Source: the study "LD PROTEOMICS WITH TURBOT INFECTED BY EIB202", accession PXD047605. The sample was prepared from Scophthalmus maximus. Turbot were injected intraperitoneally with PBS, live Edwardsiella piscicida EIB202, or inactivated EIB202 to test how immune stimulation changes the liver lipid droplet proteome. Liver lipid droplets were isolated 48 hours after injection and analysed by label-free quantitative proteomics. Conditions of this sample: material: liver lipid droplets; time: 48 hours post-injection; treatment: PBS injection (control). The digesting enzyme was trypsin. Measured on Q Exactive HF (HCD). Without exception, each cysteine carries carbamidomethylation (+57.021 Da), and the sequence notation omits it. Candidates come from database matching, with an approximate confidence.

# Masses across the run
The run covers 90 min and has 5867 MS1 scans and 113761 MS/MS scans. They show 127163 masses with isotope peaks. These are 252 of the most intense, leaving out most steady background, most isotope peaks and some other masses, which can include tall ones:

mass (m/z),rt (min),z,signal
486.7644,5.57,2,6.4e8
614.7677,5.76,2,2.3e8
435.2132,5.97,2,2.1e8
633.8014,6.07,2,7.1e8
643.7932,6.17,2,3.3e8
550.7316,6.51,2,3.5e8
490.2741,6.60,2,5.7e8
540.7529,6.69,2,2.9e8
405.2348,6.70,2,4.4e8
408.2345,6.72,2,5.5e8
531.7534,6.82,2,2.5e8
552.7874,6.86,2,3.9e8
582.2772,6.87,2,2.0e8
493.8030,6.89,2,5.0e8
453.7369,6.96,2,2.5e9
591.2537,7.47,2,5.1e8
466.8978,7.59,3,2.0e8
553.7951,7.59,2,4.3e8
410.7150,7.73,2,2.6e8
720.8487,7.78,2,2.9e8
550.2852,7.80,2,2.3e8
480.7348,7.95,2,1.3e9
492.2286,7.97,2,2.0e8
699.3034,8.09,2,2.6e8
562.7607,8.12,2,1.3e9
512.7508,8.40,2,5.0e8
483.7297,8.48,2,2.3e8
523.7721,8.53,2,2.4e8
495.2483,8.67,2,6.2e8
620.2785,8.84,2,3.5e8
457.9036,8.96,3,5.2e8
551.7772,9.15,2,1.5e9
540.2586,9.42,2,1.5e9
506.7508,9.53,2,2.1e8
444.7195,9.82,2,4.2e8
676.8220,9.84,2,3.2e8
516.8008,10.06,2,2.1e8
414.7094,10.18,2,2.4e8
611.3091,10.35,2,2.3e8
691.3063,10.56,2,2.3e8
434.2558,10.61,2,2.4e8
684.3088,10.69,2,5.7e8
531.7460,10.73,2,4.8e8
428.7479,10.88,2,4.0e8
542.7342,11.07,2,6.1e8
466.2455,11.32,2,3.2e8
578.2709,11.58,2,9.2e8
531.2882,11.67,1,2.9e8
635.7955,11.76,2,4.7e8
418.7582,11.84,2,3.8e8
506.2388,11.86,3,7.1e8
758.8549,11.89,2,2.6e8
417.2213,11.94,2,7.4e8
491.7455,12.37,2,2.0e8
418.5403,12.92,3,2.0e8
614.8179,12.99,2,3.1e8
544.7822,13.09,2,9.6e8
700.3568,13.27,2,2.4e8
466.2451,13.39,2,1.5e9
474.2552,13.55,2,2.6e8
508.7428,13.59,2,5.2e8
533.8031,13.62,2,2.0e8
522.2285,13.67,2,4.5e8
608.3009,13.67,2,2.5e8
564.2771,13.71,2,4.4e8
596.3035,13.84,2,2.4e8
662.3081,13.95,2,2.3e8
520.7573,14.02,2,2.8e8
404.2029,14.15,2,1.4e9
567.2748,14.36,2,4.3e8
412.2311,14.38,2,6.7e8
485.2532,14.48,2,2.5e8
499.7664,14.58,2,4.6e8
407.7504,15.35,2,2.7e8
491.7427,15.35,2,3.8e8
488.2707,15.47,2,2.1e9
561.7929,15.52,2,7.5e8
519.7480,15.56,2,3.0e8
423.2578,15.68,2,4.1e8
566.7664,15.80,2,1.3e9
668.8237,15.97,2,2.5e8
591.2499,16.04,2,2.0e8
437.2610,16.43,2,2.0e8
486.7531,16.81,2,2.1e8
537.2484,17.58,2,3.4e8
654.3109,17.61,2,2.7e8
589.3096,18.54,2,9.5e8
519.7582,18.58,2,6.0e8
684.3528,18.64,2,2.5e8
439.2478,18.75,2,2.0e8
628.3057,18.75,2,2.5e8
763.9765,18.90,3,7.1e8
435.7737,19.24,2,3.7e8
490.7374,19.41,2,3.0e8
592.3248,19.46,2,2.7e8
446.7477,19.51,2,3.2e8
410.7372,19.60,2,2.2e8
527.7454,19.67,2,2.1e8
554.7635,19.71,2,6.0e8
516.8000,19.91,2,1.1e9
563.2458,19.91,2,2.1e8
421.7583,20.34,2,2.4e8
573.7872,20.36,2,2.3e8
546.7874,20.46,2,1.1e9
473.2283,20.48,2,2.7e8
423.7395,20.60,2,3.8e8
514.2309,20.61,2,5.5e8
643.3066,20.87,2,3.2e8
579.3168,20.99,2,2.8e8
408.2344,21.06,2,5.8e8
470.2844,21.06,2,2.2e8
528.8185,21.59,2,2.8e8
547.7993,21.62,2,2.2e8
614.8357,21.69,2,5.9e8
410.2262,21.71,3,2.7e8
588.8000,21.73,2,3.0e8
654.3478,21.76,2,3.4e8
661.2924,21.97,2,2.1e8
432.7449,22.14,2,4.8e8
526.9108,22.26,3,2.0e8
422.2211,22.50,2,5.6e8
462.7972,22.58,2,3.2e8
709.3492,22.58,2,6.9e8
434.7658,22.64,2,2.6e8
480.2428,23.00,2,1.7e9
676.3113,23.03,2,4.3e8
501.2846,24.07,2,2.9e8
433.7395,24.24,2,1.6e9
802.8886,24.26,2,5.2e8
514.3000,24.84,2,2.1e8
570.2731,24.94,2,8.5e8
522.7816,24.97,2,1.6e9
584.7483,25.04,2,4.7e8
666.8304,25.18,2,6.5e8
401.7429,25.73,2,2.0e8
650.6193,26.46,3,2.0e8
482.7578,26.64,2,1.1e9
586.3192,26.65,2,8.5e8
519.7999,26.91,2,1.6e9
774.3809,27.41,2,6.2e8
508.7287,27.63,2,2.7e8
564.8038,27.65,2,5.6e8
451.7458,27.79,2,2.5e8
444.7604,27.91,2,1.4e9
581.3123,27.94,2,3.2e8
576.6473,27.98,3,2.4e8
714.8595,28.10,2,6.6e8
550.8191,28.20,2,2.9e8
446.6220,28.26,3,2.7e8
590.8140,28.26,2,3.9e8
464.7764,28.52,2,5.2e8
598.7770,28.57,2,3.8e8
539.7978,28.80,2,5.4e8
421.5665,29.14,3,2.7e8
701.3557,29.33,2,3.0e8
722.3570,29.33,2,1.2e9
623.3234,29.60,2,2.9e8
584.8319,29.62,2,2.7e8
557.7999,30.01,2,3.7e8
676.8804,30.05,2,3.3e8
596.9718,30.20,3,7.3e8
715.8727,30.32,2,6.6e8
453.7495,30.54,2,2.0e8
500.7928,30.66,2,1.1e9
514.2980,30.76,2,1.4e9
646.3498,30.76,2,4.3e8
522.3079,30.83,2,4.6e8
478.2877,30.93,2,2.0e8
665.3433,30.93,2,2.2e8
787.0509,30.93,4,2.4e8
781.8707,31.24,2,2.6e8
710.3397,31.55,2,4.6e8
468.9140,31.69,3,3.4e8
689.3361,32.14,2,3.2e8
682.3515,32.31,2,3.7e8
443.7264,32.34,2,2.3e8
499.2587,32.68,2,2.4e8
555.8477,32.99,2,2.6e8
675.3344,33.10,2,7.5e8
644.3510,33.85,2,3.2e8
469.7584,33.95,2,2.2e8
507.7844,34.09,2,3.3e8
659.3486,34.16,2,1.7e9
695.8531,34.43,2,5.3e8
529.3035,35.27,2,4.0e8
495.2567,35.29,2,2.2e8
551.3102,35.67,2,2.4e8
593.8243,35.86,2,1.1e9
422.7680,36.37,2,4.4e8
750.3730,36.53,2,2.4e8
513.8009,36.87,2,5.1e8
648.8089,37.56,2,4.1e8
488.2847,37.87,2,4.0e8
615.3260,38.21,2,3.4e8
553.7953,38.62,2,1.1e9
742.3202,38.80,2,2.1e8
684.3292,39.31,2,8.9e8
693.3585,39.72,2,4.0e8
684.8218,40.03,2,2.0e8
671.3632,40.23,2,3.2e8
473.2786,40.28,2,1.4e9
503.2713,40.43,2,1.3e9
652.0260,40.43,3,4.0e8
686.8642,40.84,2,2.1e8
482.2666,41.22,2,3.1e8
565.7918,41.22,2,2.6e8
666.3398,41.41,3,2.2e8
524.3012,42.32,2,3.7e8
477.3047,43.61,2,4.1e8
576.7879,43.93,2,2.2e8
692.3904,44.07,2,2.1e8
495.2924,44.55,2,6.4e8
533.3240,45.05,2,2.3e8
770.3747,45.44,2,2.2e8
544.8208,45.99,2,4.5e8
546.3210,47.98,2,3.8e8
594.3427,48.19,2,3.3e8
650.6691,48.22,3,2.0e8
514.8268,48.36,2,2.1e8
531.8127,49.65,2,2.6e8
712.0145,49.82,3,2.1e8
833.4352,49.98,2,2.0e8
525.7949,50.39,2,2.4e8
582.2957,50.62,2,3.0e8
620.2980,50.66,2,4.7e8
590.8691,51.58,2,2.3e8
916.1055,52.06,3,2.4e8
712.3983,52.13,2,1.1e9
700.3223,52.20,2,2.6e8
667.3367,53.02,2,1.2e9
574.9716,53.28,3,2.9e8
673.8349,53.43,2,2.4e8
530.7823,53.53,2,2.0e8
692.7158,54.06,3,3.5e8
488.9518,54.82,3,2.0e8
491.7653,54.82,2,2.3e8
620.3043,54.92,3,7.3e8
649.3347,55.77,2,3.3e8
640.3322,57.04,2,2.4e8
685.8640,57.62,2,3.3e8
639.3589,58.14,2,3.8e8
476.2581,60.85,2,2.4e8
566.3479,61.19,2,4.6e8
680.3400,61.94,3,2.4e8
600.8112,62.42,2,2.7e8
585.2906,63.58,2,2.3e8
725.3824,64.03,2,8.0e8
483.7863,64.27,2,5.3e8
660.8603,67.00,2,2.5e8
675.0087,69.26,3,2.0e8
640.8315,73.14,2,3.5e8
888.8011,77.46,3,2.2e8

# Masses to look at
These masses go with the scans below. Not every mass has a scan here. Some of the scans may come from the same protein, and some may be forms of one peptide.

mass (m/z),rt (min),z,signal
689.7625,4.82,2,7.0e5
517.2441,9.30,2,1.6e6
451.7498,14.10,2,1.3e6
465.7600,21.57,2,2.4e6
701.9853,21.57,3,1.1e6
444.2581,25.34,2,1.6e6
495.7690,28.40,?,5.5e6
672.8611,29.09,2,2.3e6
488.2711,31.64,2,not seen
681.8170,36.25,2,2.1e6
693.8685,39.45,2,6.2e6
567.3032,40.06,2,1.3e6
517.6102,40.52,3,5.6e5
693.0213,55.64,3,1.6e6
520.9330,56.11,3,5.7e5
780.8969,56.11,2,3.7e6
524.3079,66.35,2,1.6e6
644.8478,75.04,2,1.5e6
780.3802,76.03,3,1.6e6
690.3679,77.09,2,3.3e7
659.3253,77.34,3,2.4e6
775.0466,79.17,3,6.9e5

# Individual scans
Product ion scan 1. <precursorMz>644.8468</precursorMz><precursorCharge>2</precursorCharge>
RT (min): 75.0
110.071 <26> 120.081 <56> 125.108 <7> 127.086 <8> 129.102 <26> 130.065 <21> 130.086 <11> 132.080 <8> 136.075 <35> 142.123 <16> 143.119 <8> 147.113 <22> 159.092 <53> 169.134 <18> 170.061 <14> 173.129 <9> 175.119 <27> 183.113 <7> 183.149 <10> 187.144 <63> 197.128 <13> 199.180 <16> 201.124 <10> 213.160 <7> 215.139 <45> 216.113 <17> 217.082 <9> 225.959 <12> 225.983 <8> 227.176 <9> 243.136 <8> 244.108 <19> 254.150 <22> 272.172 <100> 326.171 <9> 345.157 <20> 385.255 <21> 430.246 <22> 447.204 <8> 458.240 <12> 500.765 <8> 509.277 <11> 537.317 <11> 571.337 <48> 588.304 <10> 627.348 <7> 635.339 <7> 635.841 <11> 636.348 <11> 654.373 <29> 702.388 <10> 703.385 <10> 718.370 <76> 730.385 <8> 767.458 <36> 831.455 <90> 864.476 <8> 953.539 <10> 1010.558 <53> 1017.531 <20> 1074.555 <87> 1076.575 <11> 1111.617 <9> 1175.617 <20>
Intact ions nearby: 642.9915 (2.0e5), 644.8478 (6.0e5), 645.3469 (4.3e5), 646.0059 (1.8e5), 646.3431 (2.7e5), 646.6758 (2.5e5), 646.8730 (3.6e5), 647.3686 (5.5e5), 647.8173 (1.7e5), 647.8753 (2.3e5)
Fragment ions: y1 at 175.12; y2 at 272.17; y3 at 385.26; y4 at 571.34; y6 at 831.46; y7++ at 509.28; y8 at 1074.56; y9 at 1175.62; y9++ at 588.30; b2 at 215.14; b4 at 458.24; b6 at 718.37; b8 at 1017.53; y5-CH4SO at 654.37; y6-CH4SO at 767.46; y7-CH4SO at 953.54; y7-NH3++ at 500.77; y8-CH4SO at 1010.56; b2-H2O at 197.13; b3-H2O at 254.15; a2 at 187.14; a4 at 430.25; p-H2O++ at 635.84; int(GW-CO) at 216.11; int(GW) at 244.11; int(TGW) at 345.16; int(WLM(+15.99)) at 447.20; imm. W at 159.09; p-H2O++ M+1 at 636.35
Candidate: LTGWLM(+15.99)WLPR
Probability correct: 0.99
Lower-ranked matches: none in contention
Source protein: HMG box domain-containing protein (SMAX5B_006050, A0A2U9CS07)

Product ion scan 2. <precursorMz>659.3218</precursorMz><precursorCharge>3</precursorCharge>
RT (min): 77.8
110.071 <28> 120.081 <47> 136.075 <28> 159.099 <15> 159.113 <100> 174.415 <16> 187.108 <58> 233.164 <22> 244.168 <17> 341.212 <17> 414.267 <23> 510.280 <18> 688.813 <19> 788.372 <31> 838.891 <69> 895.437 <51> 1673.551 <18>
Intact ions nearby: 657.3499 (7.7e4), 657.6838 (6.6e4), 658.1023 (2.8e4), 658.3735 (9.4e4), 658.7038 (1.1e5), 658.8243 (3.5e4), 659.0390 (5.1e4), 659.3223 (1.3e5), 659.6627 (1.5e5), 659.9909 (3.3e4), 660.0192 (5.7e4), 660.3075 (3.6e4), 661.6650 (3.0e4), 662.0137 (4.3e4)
Fragment ions: -
Candidate: unassigned

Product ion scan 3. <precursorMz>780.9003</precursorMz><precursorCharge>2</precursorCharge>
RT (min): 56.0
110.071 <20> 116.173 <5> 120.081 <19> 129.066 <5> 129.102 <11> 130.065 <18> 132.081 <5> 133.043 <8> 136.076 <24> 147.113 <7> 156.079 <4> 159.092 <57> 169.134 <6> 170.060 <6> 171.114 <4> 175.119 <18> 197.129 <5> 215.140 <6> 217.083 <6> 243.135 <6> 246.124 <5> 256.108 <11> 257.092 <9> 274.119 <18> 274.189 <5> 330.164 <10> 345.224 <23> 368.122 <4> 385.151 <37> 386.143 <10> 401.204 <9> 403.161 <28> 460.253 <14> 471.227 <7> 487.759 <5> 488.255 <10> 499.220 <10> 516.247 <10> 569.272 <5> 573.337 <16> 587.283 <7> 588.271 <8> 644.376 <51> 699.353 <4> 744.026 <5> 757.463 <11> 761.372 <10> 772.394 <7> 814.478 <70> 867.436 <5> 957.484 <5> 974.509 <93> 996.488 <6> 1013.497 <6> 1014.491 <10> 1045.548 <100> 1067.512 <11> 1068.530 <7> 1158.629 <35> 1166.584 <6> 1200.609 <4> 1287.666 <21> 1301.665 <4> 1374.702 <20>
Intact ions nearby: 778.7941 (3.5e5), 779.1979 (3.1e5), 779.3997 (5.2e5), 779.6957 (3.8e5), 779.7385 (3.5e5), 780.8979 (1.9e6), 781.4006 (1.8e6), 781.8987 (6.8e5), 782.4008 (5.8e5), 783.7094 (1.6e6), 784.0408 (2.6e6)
Fragment ions: y1 at 175.12; y2 at 274.19; y3 at 345.22; y4 at 460.25; y5 at 573.34; y6 at 644.38; y7 at 757.46; y8 at 814.48; y9 at 974.51; y9++ at 487.76; y10 at 1045.55; y11 at 1158.63; y12 at 1287.67; y13 at 1374.70; b2 at 274.12; b3 at 403.16; b4 at 516.25; b5 at 587.28; y9-NH3 at 957.48; b2-H2O at 256.11; b3-H2O at 385.15; b5-H2O at 569.27; a2 at 246.12; p-NH3++ at 772.39; int(GI) at 171.11; int(EL-CO) at 215.14; int(SE) at 217.08; int(EL) at 243.14; int(SEL) at 330.16; int(SELA) at 401.20; imm. C(cam) at 133.04; imm. W at 159.09
Candidate: WSELACGIALDAVR
Probability correct: 0.90
Lower-ranked matches: none in contention
Source protein: T-complex protein 1 subunit gamma (SMAX5B_003190, A0A2U9CX66)

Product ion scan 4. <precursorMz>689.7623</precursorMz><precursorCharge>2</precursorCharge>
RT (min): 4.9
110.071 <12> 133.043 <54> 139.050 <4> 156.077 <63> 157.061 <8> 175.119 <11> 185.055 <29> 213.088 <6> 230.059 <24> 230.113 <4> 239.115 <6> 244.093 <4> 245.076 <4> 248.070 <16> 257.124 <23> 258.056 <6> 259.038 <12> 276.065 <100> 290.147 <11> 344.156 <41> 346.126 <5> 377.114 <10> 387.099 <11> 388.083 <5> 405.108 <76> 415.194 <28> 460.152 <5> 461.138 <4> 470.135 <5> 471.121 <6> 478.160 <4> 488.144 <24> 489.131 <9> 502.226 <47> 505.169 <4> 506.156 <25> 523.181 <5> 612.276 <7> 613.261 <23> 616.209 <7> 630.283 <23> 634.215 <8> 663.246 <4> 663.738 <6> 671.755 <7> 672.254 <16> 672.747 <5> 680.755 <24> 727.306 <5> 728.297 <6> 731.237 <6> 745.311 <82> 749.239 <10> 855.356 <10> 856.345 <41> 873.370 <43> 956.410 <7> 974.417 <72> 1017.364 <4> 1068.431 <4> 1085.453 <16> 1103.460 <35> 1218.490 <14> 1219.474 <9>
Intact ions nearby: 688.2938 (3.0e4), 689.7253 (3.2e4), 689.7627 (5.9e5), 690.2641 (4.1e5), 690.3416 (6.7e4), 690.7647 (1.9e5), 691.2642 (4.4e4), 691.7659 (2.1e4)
Fragment ions: y1 at 156.08; y2 at 257.12; y3 at 344.16; y4 at 415.19; y5 at 502.23; y6 at 630.28; y7 at 745.31; y8 at 873.37; y9 at 974.42; y10 at 1103.46; y11 at 1218.49; b2 at 276.07; b3 at 405.11; b4 at 506.16; b5 at 634.22; b6 at 749.24; y2-H2O at 239.12; y6-H2O at 612.28; y6-NH3 at 613.26; y7-H2O at 727.31; y8-H2O at 855.36; y8-NH3 at 856.35; y9-H2O at 956.41; y10-H2O at 1085.45; b2-H2O at 258.06; b3-H2O at 387.10; b4-H2O at 488.14; b5-H2O at 616.21; b6-H2O at 731.24; b9-H2O at 1017.36; a1 at 133.04; a2 at 248.07; a3 at 377.11; a4 at 478.16; p-H2O++ at 680.76; int(TQ) at 230.11; int(QD) at 244.09; int(DE) at 245.08; int(DET) at 346.13; imm. H at 110.07
Candidate: CDETQDQSASTH
Probability correct: 0.99
Lower-ranked matches: none in contention
Source protein: Stomatin-like protein 2, mitochondrial (A0A109QW83)

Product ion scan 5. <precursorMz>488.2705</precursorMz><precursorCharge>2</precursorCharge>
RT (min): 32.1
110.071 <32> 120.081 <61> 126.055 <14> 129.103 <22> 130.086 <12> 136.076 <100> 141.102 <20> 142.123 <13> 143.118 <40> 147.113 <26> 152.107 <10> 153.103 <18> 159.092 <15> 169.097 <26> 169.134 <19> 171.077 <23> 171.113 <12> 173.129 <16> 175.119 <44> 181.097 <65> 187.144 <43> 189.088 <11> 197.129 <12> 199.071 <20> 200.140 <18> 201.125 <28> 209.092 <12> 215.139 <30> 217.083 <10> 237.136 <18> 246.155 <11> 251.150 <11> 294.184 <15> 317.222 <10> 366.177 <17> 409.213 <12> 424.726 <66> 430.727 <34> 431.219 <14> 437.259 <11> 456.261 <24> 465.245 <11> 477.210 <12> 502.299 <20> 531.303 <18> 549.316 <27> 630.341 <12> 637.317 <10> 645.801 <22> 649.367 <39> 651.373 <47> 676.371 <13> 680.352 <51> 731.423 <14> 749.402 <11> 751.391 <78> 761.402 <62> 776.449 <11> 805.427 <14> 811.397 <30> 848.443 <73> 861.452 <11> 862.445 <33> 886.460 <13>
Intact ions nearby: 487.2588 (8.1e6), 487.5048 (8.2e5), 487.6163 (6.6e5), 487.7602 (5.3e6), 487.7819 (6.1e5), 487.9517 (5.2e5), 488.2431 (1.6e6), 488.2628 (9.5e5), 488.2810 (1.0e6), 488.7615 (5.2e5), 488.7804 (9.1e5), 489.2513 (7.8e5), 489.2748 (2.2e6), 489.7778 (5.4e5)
Fragment ions: -
Candidate: no peptide assigned

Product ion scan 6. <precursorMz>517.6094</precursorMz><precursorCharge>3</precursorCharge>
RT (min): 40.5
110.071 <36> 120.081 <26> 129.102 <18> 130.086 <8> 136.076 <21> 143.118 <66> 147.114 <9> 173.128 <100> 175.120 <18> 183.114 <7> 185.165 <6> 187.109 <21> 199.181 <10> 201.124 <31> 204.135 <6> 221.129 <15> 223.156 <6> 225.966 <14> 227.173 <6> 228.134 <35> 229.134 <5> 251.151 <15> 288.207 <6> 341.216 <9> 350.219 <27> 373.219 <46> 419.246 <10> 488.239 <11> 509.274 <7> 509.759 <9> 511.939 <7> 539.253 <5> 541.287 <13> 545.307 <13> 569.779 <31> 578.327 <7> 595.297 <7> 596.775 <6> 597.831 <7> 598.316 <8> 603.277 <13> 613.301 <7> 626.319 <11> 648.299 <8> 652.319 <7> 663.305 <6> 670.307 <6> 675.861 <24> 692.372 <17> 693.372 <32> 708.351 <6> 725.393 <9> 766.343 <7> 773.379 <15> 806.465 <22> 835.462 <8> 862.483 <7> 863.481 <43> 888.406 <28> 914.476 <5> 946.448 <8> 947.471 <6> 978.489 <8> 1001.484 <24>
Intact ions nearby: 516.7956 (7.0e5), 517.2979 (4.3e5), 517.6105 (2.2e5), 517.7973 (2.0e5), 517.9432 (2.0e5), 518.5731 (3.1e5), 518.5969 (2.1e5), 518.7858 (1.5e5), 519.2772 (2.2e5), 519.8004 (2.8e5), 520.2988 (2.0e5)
Fragment ions: y1 at 175.12; y3 at 373.22; y4 at 488.24; y5 at 603.28; y7 at 773.38; y8 at 888.41; y9 at 1001.48; y10++ at 569.78; y11++ at 626.32; y12++ at 675.86; y13++ at 725.39; b2 at 201.12; b8 at 835.46; b2-H2O at 183.11; a2 at 173.13; p-NH3+++ at 511.94; int(LH-CO) at 223.16; int(LH) at 251.15; int(VLH) at 350.22; imm. H at 110.07
Candidate: TVVLHIDGLDDPTR
Probability correct: 0.99
Lower-ranked matches: none in contention
Source protein: Armadillo repeat-containing protein 1 (SMAX5B_001814, A0A2U9CVK9)

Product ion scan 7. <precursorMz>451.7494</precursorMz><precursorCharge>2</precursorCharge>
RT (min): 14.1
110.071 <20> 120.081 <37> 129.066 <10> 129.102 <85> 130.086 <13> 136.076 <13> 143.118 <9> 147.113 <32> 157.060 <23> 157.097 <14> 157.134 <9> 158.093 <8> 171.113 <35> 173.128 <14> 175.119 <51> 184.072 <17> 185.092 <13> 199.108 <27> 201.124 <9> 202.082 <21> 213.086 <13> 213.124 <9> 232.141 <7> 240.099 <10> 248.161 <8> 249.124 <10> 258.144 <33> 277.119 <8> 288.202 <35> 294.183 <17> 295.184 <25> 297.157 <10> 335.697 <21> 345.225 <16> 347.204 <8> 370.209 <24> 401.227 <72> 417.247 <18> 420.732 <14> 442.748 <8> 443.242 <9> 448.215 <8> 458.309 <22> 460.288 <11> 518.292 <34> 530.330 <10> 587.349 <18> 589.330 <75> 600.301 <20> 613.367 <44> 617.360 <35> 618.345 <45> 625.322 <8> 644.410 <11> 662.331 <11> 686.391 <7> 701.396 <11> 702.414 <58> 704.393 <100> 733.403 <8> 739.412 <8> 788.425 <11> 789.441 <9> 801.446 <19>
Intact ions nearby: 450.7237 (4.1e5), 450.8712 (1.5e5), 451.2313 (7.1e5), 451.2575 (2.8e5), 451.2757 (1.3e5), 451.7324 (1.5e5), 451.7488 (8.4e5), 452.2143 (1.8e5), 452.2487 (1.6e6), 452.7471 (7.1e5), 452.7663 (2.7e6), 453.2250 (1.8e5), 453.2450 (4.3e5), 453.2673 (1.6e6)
Fragment ions: y1 at 175.12; y2 at 288.20; y3 at 417.25; y4 at 530.33; y5 at 617.36; y6 at 704.39; y7 at 801.45; y7++ at 401.23; b2 at 199.11; y1-NH3 at 158.09; a2 at 171.11; a3 at 258.14; p-H2O++ at 442.75; p-NH3++ at 443.24
Candidate: TPSSIEIR
Probability correct: 0.99
Lower-ranked matches: none in contention
Source protein: protein-tyrosine-phosphatase (F2P81_007247, A0A6A4T923)

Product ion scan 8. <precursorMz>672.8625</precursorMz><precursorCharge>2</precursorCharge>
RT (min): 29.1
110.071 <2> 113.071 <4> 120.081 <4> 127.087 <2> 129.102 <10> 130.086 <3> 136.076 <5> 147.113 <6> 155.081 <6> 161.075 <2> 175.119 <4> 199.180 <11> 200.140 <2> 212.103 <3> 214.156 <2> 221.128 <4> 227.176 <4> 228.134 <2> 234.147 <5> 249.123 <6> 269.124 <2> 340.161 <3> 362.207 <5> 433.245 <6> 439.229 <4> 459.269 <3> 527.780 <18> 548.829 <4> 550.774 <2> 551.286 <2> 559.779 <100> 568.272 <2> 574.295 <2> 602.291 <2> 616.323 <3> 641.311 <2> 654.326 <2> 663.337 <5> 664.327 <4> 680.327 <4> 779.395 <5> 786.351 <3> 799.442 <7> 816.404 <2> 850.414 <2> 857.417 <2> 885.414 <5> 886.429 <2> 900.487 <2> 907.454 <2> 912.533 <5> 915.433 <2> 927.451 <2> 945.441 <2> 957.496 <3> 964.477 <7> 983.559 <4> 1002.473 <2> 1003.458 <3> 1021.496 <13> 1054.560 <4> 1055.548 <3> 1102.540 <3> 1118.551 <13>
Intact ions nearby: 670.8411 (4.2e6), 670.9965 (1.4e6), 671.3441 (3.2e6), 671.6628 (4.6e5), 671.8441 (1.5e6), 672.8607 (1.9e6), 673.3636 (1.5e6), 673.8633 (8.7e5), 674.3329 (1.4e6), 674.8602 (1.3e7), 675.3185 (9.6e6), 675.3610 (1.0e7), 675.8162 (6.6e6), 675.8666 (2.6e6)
Fragment ions: y1 at 147.11; y2 at 234.15; y5 at 551.29; y6 at 680.33; y7 at 779.40; y9 at 907.45; y10 at 964.48; y11 at 1021.50; y12 at 1118.55; y12++ at 559.78; y13++ at 616.32; b2 at 227.18; y1-H2O at 129.10; y1-NH3 at 130.09; y11-CH4SO at 957.50; y12-CH4SO++ at 527.78; y12-H2O++ at 550.77; a2 at 199.18; int(PG-CO) at 127.09; int(PG) at 155.08; int(PGG) at 212.10; int(GAV) at 228.13; int(PGGG) at 269.12; int(PGGGA) at 340.16; int(PGGGAV) at 439.23
Candidate: LLPGGGAVEM(+15.99)AVSK
Probability correct: 0.99
Lower-ranked matches: none in contention
Source protein: T-complex protein 1 subunit gamma (SMAX5B_003190, A0A2U9CX66)

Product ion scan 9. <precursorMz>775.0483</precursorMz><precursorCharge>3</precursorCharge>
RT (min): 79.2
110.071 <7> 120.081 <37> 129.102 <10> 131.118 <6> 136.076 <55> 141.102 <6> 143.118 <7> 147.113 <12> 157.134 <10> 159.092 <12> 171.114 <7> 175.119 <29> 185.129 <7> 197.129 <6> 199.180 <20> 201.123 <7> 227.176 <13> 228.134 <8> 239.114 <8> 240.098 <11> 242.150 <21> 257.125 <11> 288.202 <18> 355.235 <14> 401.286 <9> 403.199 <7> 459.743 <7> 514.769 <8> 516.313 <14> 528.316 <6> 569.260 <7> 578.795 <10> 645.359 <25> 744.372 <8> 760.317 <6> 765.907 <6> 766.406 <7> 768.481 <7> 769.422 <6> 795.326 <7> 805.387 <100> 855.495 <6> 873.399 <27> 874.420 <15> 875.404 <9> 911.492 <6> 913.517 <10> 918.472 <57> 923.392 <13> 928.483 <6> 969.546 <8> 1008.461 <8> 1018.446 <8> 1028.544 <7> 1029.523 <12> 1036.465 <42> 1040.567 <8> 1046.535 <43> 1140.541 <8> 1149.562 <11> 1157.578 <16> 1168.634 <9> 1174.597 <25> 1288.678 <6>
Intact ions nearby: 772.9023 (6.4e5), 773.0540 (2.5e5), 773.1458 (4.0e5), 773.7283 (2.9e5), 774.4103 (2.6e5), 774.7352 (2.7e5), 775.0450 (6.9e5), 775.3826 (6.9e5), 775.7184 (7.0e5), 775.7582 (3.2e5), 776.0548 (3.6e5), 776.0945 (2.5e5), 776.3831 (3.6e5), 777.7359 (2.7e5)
Fragment ions: y1 at 175.12; y2 at 288.20; y3 at 401.29; y4 at 516.31; y5 at 645.36; y6 at 805.39; y6++ at 403.20; y7 at 918.47; y7++ at 459.74; y8 at 1046.54; y9 at 1174.60; b2 at 227.18; b3 at 355.24; b6 at 744.37; b7 at 873.40; b8 at 1036.47; b9 at 1149.56; y8-NH3 at 1029.52; y8-H2O++ at 514.77; y9-NH3 at 1157.58; y9-H2O++ at 578.80; b8-H2O at 1018.45; a2 at 199.18; int(LQ) at 242.15; int(QQ) at 257.13; imm. Y at 136.08
Candidate: ILQMEEEYIQQICEDIIR
Probability correct: 0.99
Lower-ranked matches: none in contention
Source protein: T-complex protein 1 subunit gamma (SMAX5B_003190, A0A2U9CX66)

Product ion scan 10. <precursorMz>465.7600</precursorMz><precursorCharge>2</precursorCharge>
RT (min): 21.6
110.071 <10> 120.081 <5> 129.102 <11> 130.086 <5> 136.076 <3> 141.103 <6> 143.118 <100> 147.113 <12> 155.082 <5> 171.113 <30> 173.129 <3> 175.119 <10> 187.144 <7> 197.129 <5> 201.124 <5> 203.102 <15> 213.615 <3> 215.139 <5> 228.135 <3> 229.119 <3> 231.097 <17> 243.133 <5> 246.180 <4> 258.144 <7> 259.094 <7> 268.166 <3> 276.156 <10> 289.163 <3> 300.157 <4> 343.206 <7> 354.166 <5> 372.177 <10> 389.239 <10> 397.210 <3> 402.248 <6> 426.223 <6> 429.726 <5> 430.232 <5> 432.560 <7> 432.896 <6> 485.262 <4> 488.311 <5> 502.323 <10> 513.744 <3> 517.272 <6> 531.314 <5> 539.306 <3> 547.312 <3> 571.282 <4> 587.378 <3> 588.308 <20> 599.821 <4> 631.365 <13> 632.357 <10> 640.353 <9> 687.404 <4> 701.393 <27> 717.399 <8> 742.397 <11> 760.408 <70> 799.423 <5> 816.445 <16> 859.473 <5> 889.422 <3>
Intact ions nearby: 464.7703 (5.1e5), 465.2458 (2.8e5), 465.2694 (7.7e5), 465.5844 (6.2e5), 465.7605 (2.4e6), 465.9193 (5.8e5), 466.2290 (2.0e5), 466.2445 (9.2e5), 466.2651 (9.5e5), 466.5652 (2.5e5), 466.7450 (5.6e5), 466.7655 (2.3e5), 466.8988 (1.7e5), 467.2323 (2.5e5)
Fragment ions: y1 at 147.11; y2 at 276.16; y3 at 389.24; y4 at 502.32; y5 at 631.37; y6 at 760.41; y7 at 859.47; b2 at 171.11; b3 at 300.16; y1-H2O at 129.10; y1-NH3 at 130.09; y2-H2O at 258.14; y6-H2O at 742.40; a2 at 143.12; int(VE-CO) at 201.12; int(EL-CO) at 215.14; int(VE) at 229.12; int(EL) at 243.13; int(EE) at 259.09; int(EEL-H2O) at 354.17; int(EEL) at 372.18; int(EELL) at 485.26
Candidate: AVEELLEK
Probability correct: 0.99
Lower-ranked matches: none in contention
Source protein: HMG box domain-containing protein (SMAX5B_006050, A0A2U9CS07)
Probably co-isolated: TEIADLNR, charge 2, m/z 466.25; its peaks: y1 at 175.12; b2 at 231.10; y2 at 289.16; y3 at 402.25; y4 at 517.27; y5 at 588.31; y6 at 701.39

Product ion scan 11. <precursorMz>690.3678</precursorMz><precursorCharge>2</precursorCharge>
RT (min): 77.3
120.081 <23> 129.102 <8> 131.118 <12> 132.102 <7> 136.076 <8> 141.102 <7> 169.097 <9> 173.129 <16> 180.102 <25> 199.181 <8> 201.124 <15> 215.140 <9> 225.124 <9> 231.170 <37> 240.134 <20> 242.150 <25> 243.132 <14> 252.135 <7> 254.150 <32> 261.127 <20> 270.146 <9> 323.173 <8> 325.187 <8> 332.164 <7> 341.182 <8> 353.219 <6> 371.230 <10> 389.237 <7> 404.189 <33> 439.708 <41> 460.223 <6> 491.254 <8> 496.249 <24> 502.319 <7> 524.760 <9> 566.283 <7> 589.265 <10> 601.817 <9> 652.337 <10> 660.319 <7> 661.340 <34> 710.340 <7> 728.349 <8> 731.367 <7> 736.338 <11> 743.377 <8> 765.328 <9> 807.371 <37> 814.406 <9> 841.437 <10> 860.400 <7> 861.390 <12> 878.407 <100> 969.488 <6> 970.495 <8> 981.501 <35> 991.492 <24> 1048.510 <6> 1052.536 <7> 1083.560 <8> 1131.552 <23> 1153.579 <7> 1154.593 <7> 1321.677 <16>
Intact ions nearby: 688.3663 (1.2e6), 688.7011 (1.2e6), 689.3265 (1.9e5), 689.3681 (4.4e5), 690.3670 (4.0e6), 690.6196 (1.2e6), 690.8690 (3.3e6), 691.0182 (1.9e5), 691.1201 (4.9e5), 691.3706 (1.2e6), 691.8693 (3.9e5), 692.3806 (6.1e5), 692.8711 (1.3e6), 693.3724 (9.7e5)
Fragment ions: -
Candidate: unassigned

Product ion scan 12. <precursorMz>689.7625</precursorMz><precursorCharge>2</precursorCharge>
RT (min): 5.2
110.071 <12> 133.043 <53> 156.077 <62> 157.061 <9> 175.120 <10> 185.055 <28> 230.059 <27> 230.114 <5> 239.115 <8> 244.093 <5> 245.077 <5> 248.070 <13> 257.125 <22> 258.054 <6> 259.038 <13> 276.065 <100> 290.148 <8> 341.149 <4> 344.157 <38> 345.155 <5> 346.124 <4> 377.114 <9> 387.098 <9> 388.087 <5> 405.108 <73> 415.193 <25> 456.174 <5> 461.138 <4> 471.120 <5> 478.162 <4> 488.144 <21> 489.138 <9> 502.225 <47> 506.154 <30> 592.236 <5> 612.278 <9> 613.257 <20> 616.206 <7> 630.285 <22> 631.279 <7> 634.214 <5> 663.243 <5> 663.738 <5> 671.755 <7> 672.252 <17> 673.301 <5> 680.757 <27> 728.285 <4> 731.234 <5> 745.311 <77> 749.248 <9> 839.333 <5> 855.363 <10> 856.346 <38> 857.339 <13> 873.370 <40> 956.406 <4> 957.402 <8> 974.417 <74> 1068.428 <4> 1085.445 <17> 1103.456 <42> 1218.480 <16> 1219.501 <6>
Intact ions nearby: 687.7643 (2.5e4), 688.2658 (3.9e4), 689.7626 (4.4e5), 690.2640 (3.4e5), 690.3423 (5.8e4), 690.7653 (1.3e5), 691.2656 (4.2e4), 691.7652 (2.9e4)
The same precursor as scan 4 and at about the same time. The peaks in common include scan 4's y4, y5, y6, y7, y8, y9, y10 and y11.
Fragment ions: y1 at 156.08; y2 at 257.13; y3 at 344.16; y4 at 415.19; y5 at 502.23; y6 at 630.29; y7 at 745.31; y8 at 873.37; y9 at 974.42; y10 at 1103.46; y11 at 1218.48; b2 at 276.07; b3 at 405.11; b4 at 506.15; b5 at 634.21; b6 at 749.25; y2-H2O at 239.12; y6-H2O at 612.28; y6-NH3 at 613.26; y7-NH3 at 728.29; y8-H2O at 855.36; y8-NH3 at 856.35; y9-H2O at 956.41; y10-H2O at 1085.45; b2-H2O at 258.05; b3-H2O at 387.10; b4-H2O at 488.14; b5-H2O at 616.21; b6-H2O at 731.23; a1 at 133.04; a2 at 248.07; a3 at 377.11; a4 at 478.16; p-H2O++ at 680.76; int(TQ) at 230.11; int(QD) at 244.09; int(DE) at 245.08; int(DET) at 346.12; imm. H at 110.07
Candidate: CDETQDQSASTH
Probability correct: 0.99
Lower-ranked matches: none in contention
Source protein: Stomatin-like protein 2, mitochondrial (A0A109QW83)

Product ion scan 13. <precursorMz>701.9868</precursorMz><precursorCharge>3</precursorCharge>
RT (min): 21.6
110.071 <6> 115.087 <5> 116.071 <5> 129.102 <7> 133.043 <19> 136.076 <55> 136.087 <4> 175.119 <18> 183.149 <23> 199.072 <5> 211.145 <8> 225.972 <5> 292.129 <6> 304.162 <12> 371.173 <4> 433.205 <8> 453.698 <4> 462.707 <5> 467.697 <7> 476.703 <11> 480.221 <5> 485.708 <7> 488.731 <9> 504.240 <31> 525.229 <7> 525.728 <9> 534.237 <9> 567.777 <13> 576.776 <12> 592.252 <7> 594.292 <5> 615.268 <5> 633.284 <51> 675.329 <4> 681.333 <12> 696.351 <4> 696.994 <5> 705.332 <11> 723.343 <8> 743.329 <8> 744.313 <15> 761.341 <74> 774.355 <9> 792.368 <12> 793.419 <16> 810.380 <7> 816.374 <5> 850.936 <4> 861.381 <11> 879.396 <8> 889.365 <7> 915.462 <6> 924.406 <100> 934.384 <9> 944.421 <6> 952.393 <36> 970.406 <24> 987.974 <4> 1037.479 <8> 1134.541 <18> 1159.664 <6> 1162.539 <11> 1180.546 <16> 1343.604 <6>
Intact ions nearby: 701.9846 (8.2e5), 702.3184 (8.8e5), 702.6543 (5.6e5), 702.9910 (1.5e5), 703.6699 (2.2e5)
Fragment ions: y1 at 175.12; y2 at 304.16; y3 at 433.21; y4 at 504.24; y5 at 633.28; y6 at 761.34; y7 at 924.41; y7++ at 462.71; y8 at 1037.48; y9 at 1134.54; y9++ at 567.78; y13++ at 816.37; b7 at 723.34; b8 at 810.38; b9 at 970.41; b9++ at 485.71; b10++ at 534.24; b11 at 1180.55; b12 at 1343.60; y5-H2O at 615.27; y6-H2O at 743.33; y6-NH3 at 744.31; y7-H2O++ at 453.70; b2-H2O at 199.07; b6-H2O at 592.25; b7-H2O at 705.33; b8-H2O at 792.37; b9-H2O at 952.39; b9-H2O++ at 476.70; b10-H2O++ at 525.23; b11-H2O at 1162.54; int(PL-CO) at 183.15; int(PL) at 211.15; int(YQ) at 292.13; int(CPL) at 371.17; imm. H at 110.07; imm. C(cam) at 133.04; imm. Y at 136.08
Candidate: ESGAQHLSCPLYQEAEER
Probability correct: 0.99
Lower-ranked matches: none in contention
Source protein: HMG box domain-containing protein (SMAX5B_006050, A0A2U9CS07)

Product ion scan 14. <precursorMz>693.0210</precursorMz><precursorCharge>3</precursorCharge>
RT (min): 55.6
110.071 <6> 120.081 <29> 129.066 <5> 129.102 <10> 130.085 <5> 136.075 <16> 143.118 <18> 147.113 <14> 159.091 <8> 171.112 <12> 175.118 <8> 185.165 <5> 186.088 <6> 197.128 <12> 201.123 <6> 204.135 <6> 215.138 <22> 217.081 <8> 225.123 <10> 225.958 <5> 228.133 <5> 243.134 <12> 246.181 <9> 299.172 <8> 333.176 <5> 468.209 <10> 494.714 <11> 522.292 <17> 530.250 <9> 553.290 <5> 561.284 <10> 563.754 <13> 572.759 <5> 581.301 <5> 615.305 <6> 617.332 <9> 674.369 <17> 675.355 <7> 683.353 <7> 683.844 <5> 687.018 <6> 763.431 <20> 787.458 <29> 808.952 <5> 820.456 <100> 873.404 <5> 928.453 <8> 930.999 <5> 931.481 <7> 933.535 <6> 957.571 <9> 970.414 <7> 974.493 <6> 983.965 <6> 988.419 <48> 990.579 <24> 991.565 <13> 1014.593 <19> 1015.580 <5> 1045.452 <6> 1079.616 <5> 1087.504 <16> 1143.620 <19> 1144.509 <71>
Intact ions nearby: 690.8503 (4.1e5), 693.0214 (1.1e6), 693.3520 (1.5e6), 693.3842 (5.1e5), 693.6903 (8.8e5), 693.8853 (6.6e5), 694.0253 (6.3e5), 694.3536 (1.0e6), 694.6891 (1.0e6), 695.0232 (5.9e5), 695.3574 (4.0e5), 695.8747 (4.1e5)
Fragment ions: y1 at 147.11; y2 at 246.18; y4 at 522.29; y7 at 763.43; y8 at 820.46; y9 at 933.54; y17++ at 931.00; b2 at 217.08; b5 at 615.31; b7 at 873.40; b8 at 988.42; b8++ at 494.71; b9 at 1087.50; b10 at 1144.51; b10++ at 572.76; y1-H2O at 129.10; y1-NH3 at 130.09; b8-H2O at 970.41; b10-H2O++ at 563.75; p-H2O+++ at 687.02; int(GA) at 129.07; int(GL-CO) at 143.12; int(GL) at 171.11; int(GAG) at 186.09; int(GLG) at 228.13; int(GLGA) at 299.17; imm. F at 120.08
Candidate: TDELREEDVGLGAGLFEVK
Probability correct: 0.99
Lower-ranked matches: none in contention
Source protein: T-complex protein 1 subunit gamma (SMAX5B_003190, A0A2U9CX66)
Probably co-isolated: ELEGGILLEVEGK, charge 2, m/z 693.38; its peaks: y2 at 204.14; b2 at 243.13; y3 at 333.18; y5 at 561.28; y6 at 674.37; y7 at 787.46; y11 at 1143.62

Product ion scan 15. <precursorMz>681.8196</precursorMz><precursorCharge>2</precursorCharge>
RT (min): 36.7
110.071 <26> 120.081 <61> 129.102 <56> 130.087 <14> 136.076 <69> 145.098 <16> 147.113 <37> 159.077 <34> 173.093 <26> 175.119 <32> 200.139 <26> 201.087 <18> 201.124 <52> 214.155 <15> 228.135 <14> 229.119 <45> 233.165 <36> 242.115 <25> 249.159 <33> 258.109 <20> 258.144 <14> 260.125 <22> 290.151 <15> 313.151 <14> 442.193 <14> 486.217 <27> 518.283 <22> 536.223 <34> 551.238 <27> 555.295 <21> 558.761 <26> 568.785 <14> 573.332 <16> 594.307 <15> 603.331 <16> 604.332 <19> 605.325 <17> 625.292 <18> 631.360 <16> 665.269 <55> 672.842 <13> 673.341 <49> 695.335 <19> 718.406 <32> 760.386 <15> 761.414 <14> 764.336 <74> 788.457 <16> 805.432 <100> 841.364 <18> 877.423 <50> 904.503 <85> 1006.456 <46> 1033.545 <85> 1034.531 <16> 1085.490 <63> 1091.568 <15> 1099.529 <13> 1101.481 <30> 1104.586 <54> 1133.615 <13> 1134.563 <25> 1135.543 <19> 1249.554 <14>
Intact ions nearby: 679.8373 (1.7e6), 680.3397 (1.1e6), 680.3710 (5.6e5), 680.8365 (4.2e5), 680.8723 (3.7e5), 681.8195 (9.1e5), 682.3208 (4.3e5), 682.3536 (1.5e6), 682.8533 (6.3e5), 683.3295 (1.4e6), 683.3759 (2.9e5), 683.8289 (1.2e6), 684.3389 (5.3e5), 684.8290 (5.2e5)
Fragment ions: y1 at 175.12; y5 at 536.22; y6 at 665.27; y7 at 764.34; y8 at 877.42; y9 at 1006.46; b2 at 229.12; b4 at 486.22; y10-H2O++ at 558.76; a2 at 201.12
Candidate: DLQELVESCGGR
Probability correct: 0.99
Lower-ranked matches: none in contention
Source protein: HMG box domain-containing protein (SMAX5B_006050, A0A2U9CS07)
Probably co-isolated: TGTAEVSSILEEK, charge 2, m/z 682.35; its peaks: y1 at 147.11; b2 at 159.08; b3 at 260.13; y4 at 518.28; y7 at 805.43; y8 at 904.50; y9 at 1033.55

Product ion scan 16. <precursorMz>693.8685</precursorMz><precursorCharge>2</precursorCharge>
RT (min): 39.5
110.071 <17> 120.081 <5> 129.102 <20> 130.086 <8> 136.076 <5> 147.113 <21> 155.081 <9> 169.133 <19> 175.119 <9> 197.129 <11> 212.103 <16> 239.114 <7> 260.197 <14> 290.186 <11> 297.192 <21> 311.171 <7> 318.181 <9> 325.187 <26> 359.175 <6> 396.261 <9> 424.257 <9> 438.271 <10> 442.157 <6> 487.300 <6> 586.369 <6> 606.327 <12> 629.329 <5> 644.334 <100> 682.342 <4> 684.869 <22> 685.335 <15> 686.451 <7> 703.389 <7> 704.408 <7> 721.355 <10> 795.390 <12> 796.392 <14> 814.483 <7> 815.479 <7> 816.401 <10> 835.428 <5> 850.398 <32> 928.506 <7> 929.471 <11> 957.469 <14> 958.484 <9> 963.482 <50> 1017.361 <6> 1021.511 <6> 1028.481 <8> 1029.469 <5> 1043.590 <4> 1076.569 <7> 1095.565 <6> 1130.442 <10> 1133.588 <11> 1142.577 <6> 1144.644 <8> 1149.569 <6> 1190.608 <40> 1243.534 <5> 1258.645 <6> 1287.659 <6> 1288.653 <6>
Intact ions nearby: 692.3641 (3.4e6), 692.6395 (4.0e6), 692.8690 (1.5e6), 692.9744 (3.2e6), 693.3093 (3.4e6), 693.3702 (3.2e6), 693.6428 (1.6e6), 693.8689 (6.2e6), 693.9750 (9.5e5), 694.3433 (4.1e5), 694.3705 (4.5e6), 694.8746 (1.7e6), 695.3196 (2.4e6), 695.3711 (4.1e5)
Fragment ions: y1 at 147.11; y2 at 260.20; y5 at 606.33; y6 at 721.36; y7 at 850.40; y8 at 963.48; y9 at 1076.57; y10 at 1133.59; y11 at 1190.61; y12 at 1287.66; y12++ at 644.33; b2 at 197.13; b4 at 311.17; b5 at 424.26; b10 at 1028.48; y1-H2O at 129.10; y1-NH3 at 130.09; a2 at 169.13; a5 at 396.26; p-H2O++ at 684.87; int(PG) at 155.08; int(PGG) at 212.10; int(PGGI) at 325.19; int(PGGII) at 438.27; y12 M+1 at 1288.65
Candidate: VPGGIIEDSCVLK
Probability correct: 0.99
Lower-ranked matches: none in contention
Source protein: T-complex protein 1 subunit gamma (SMAX5B_003190, A0A2U9CX66)

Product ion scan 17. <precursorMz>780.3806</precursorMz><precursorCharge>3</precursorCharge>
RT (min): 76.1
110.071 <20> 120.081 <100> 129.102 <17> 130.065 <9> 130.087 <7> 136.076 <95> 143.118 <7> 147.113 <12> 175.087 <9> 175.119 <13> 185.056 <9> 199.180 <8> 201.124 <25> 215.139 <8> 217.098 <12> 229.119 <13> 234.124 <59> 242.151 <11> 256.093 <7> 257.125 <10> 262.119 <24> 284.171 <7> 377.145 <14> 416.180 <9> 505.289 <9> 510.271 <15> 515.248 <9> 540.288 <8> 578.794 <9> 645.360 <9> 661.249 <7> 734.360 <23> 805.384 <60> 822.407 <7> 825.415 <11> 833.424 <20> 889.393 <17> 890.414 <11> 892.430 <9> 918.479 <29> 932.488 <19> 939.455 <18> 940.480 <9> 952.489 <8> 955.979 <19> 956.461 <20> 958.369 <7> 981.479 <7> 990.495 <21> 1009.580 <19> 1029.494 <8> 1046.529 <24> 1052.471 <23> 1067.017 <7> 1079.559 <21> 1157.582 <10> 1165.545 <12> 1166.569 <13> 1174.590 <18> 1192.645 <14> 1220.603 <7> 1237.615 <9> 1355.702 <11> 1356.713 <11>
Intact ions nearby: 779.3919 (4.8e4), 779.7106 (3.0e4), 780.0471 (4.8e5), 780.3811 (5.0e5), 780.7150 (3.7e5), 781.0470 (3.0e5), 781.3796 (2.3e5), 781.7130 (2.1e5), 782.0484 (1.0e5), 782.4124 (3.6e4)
Compared with scan 9, this peptide measures about 16.00 Da heavier. Recurring here: that scan's y1, y5, y6, y7, y8 and y9. Moved by the same mass: that scan's b7 to 889.39, b8 to 1052.47, b9 to 1165.55.
Fragment ions: y1 at 175.12; y5 at 645.36; y6 at 805.38; y7 at 918.48; y8 at 1046.53; y9 at 1174.59; b7 at 889.39; b8 at 1052.47; b9 at 1165.55; y8-NH3 at 1029.49; y8-NH3++ at 515.25; y9-NH3 at 1157.58; y9-H2O++ at 578.79; a2 at 199.18; imm. Y at 136.08
Candidate: ILQM(+15.99)EEEYIQQICEDIIR
Probability correct: 0.90
Lower-ranked matches: none in contention
Source protein: T-complex protein 1 subunit gamma (SMAX5B_003190, A0A2U9CX66)
Probably co-isolated: DSAAAVVVYDIANLNSFQQTSK, charge 3, m/z 781.06; its peaks: y1 at 147.11; b5 at 416.18; y7 at 825.42; y8 at 939.46; y11 at 1237.62

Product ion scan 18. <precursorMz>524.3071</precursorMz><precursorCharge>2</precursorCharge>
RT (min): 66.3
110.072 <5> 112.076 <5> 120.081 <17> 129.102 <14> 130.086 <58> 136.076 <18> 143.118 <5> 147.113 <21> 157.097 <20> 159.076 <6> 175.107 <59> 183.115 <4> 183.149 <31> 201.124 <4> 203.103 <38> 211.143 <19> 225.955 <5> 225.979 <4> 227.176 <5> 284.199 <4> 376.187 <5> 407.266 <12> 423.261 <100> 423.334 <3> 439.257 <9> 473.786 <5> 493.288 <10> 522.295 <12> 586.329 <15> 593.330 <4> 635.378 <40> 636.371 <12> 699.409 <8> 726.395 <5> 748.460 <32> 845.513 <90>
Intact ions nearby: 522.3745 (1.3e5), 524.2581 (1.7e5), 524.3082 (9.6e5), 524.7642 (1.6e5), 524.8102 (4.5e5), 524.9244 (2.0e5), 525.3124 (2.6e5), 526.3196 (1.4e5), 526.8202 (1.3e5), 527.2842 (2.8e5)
Fragment ions: y1 at 147.11; y3 at 407.27; y4 at 522.30; y5 at 635.38; y6 at 748.46; y7 at 845.51; y7++ at 423.26; y8++ at 473.79; b2 at 203.10; y1-H2O at 129.10; y1-NH3 at 130.09; a2 at 175.11; int(PL-CO) at 183.15; int(PL) at 211.14; int(LL) at 227.18; int(LDF) at 376.19; int(PLLD) at 439.26; int(PLLDFL) at 699.41; imm. F at 120.08
Candidate: TTPLLDFLK
Probability correct: 0.99
Lower-ranked matches: none in contention
Source protein: Putative regulator of nonsense transcripts 3B (SMAX5B_009370, A0A2U9C619)

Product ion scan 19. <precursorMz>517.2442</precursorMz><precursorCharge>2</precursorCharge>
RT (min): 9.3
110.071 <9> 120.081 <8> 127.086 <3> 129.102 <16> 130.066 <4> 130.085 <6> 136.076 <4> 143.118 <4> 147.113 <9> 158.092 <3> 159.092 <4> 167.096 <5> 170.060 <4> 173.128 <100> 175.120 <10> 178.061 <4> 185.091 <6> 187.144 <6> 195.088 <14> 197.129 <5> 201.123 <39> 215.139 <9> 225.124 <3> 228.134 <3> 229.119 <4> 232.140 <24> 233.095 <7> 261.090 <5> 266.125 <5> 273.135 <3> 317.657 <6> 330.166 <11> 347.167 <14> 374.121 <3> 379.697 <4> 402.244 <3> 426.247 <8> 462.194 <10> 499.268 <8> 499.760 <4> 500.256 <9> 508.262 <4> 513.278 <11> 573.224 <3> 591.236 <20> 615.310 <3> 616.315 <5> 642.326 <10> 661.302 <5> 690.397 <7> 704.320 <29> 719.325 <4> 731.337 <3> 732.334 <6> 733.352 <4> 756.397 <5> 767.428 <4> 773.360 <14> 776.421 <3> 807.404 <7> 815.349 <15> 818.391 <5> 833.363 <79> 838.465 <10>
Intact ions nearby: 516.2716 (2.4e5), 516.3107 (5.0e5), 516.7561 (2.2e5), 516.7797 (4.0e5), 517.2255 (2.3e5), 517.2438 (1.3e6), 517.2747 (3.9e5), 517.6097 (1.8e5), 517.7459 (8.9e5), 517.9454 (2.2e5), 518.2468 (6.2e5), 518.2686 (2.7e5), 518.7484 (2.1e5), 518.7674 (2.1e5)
Fragment ions: y1 at 175.12; y2 at 232.14; y3 at 347.17; y4 at 462.19; y5 at 591.24; y6 at 704.32; y7 at 833.36; b2 at 201.12; b3 at 330.17; y1-NH3 at 158.09; y5-H2O at 573.22; y7-H2O at 815.35; a2 at 173.13; int(VE) at 229.12
Candidate: TVELEDN(+0.98)GR
Probability correct: 0.99
Lower-ranked matches: none in contention
Source protein: T-complex protein 1 subunit gamma (SMAX5B_003190, A0A2U9CX66)

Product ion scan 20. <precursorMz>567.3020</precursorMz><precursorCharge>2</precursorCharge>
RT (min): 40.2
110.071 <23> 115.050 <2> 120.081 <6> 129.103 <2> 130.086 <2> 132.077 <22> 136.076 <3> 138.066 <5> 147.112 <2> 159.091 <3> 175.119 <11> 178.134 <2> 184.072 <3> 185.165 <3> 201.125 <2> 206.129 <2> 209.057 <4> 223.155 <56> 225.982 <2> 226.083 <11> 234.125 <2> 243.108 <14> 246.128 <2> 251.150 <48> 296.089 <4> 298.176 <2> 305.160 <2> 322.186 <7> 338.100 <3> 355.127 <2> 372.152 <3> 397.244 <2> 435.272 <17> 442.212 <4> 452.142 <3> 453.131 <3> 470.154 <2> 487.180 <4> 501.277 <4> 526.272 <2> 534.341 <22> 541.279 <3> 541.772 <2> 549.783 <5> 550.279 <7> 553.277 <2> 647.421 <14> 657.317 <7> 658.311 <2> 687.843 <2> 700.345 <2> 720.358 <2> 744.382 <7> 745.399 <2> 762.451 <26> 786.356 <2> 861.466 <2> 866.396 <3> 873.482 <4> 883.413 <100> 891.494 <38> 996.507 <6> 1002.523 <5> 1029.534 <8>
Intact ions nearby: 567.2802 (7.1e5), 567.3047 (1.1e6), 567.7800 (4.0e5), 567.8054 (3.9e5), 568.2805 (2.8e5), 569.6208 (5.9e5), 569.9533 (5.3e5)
Fragment ions: y1 at 175.12; y2 at 322.19; y3 at 435.27; y4 at 534.34; y5 at 647.42; y6 at 762.45; y7 at 891.49; b2 at 243.11; b3 at 372.15; b4 at 487.18; y2-NH3 at 305.16; y7-H2O at 873.48; y8-NH3 at 1002.52; y8-H2O++ at 501.28; b2-NH3 at 226.08; b3-NH3 at 355.13; b4-NH3 at 470.15; imm. F at 120.08
Candidate: NQEDIVLFR
Probability correct: 0.99
Lower-ranked matches: none in contention
Source protein: Putative regulator of nonsense transcripts 3B (SMAX5B_009370, A0A2U9C619)

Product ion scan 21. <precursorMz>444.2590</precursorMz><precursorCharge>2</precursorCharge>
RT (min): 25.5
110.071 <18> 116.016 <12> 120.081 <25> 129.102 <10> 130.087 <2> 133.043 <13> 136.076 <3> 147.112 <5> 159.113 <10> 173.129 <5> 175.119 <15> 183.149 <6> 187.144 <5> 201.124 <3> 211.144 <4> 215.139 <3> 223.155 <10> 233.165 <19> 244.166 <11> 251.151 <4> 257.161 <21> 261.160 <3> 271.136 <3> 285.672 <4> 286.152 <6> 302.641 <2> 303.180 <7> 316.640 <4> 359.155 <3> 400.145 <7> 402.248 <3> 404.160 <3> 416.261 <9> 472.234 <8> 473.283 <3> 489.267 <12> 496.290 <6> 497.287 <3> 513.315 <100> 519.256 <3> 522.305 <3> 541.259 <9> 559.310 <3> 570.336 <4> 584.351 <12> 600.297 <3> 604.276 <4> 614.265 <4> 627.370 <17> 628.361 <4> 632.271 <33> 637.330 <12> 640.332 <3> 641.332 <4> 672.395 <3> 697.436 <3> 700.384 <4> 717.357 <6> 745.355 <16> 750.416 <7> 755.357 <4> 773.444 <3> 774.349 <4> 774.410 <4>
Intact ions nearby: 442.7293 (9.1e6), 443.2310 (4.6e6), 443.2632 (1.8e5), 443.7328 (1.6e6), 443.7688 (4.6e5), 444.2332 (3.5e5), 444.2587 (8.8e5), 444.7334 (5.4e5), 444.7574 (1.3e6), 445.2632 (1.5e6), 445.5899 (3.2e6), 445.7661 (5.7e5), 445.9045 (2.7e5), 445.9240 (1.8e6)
Fragment ions: y1 at 175.12; y4 at 402.25; y5 at 473.28; y6 at 570.34; y6++ at 285.67; b2 at 261.16; a2 at 233.17; imm. F at 120.08
Candidate: LFGPAAVGR
Probability correct: 0.98
Lower-ranked matches: none in contention
Source protein: HMG box domain-containing protein (SMAX5B_006050, A0A2U9CS07)

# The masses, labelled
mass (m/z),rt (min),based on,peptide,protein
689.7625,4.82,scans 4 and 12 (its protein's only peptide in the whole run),CDETQDQSASTH,"Stomatin-like protein 2, mitochondrial (A0A109QW83) (rests on one peptide)"
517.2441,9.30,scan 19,TVELEDN(+0.98)GR,T-complex protein 1 subunit gamma (A0A2U9CX66)
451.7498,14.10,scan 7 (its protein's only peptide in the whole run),TPSSIEIR,protein-tyrosine-phosphatase (A0A6A4T923) (rests on one peptide)
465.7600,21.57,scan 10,AVEELLEK,HMG box domain-containing protein (A0A2U9CS07)
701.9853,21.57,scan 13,ESGAQHLSCPLYQEAEER,HMG box domain-containing protein (A0A2U9CS07)
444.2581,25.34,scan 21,LFGPAAVGR,HMG box domain-containing protein (A0A2U9CS07)
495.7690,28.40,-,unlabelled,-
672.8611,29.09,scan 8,LLPGGGAVEM(+15.99)AVSK,T-complex protein 1 subunit gamma (A0A2U9CX66)
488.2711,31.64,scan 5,unlabelled,-
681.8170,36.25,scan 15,DLQELVESCGGR,HMG box domain-containing protein (A0A2U9CS07)
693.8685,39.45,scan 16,VPGGIIEDSCVLK,T-complex protein 1 subunit gamma (A0A2U9CX66)
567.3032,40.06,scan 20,NQEDIVLFR,Putative regulator of nonsense transcripts 3B (A0A2U9C619)
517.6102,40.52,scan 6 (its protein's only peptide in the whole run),TVVLHIDGLDDPTR,Armadillo repeat-containing protein 1 (A0A2U9CVK9) (rests on one peptide)
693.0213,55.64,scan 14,TDELREEDVGLGAGLFEVK,T-complex protein 1 subunit gamma (A0A2U9CX66)
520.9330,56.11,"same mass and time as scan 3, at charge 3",WSELACGIALDAVR,T-complex protein 1 subunit gamma (A0A2U9CX66)
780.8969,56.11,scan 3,WSELACGIALDAVR,T-complex protein 1 subunit gamma (A0A2U9CX66)
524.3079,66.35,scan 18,TTPLLDFLK,Putative regulator of nonsense transcripts 3B (A0A2U9C619)
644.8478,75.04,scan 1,LTGWLM(+15.99)WLPR,HMG box domain-containing protein (A0A2U9CS07)
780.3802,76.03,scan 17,ILQM(+15.99)EEEYIQQICEDIIR,T-complex protein 1 subunit gamma (A0A2U9CX66)
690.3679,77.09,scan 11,unlabelled,-
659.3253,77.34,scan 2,unlabelled,-
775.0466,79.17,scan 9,ILQMEEEYIQQICEDIIR,T-complex protein 1 subunit gamma (A0A2U9CX66)

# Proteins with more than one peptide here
- Scans 1, 10, 13, 15 and 21: 5 peptides of HMG box domain-containing protein (SMAX5B_006050, A0A2U9CS07). These scans cover residues 718-726, 754-765, 780-787, 794-811 and 892-901 of its 946 residues.
- Scans 3, 8, 9, 14, 16, 17 and 19: 6 peptides of T-complex protein 1 subunit gamma (SMAX5B_003190, A0A2U9CX66). These scans cover residues 167-189, 203-215, 266-283, 334-352 and 406-419 of its 540 residues.
- Scans 18 and 20: 2 peptides of Putative regulator of nonsense transcripts 3B (SMAX5B_009370, A0A2U9C619). These scans cover residues 88-96 and 182-190 of its 466 residues.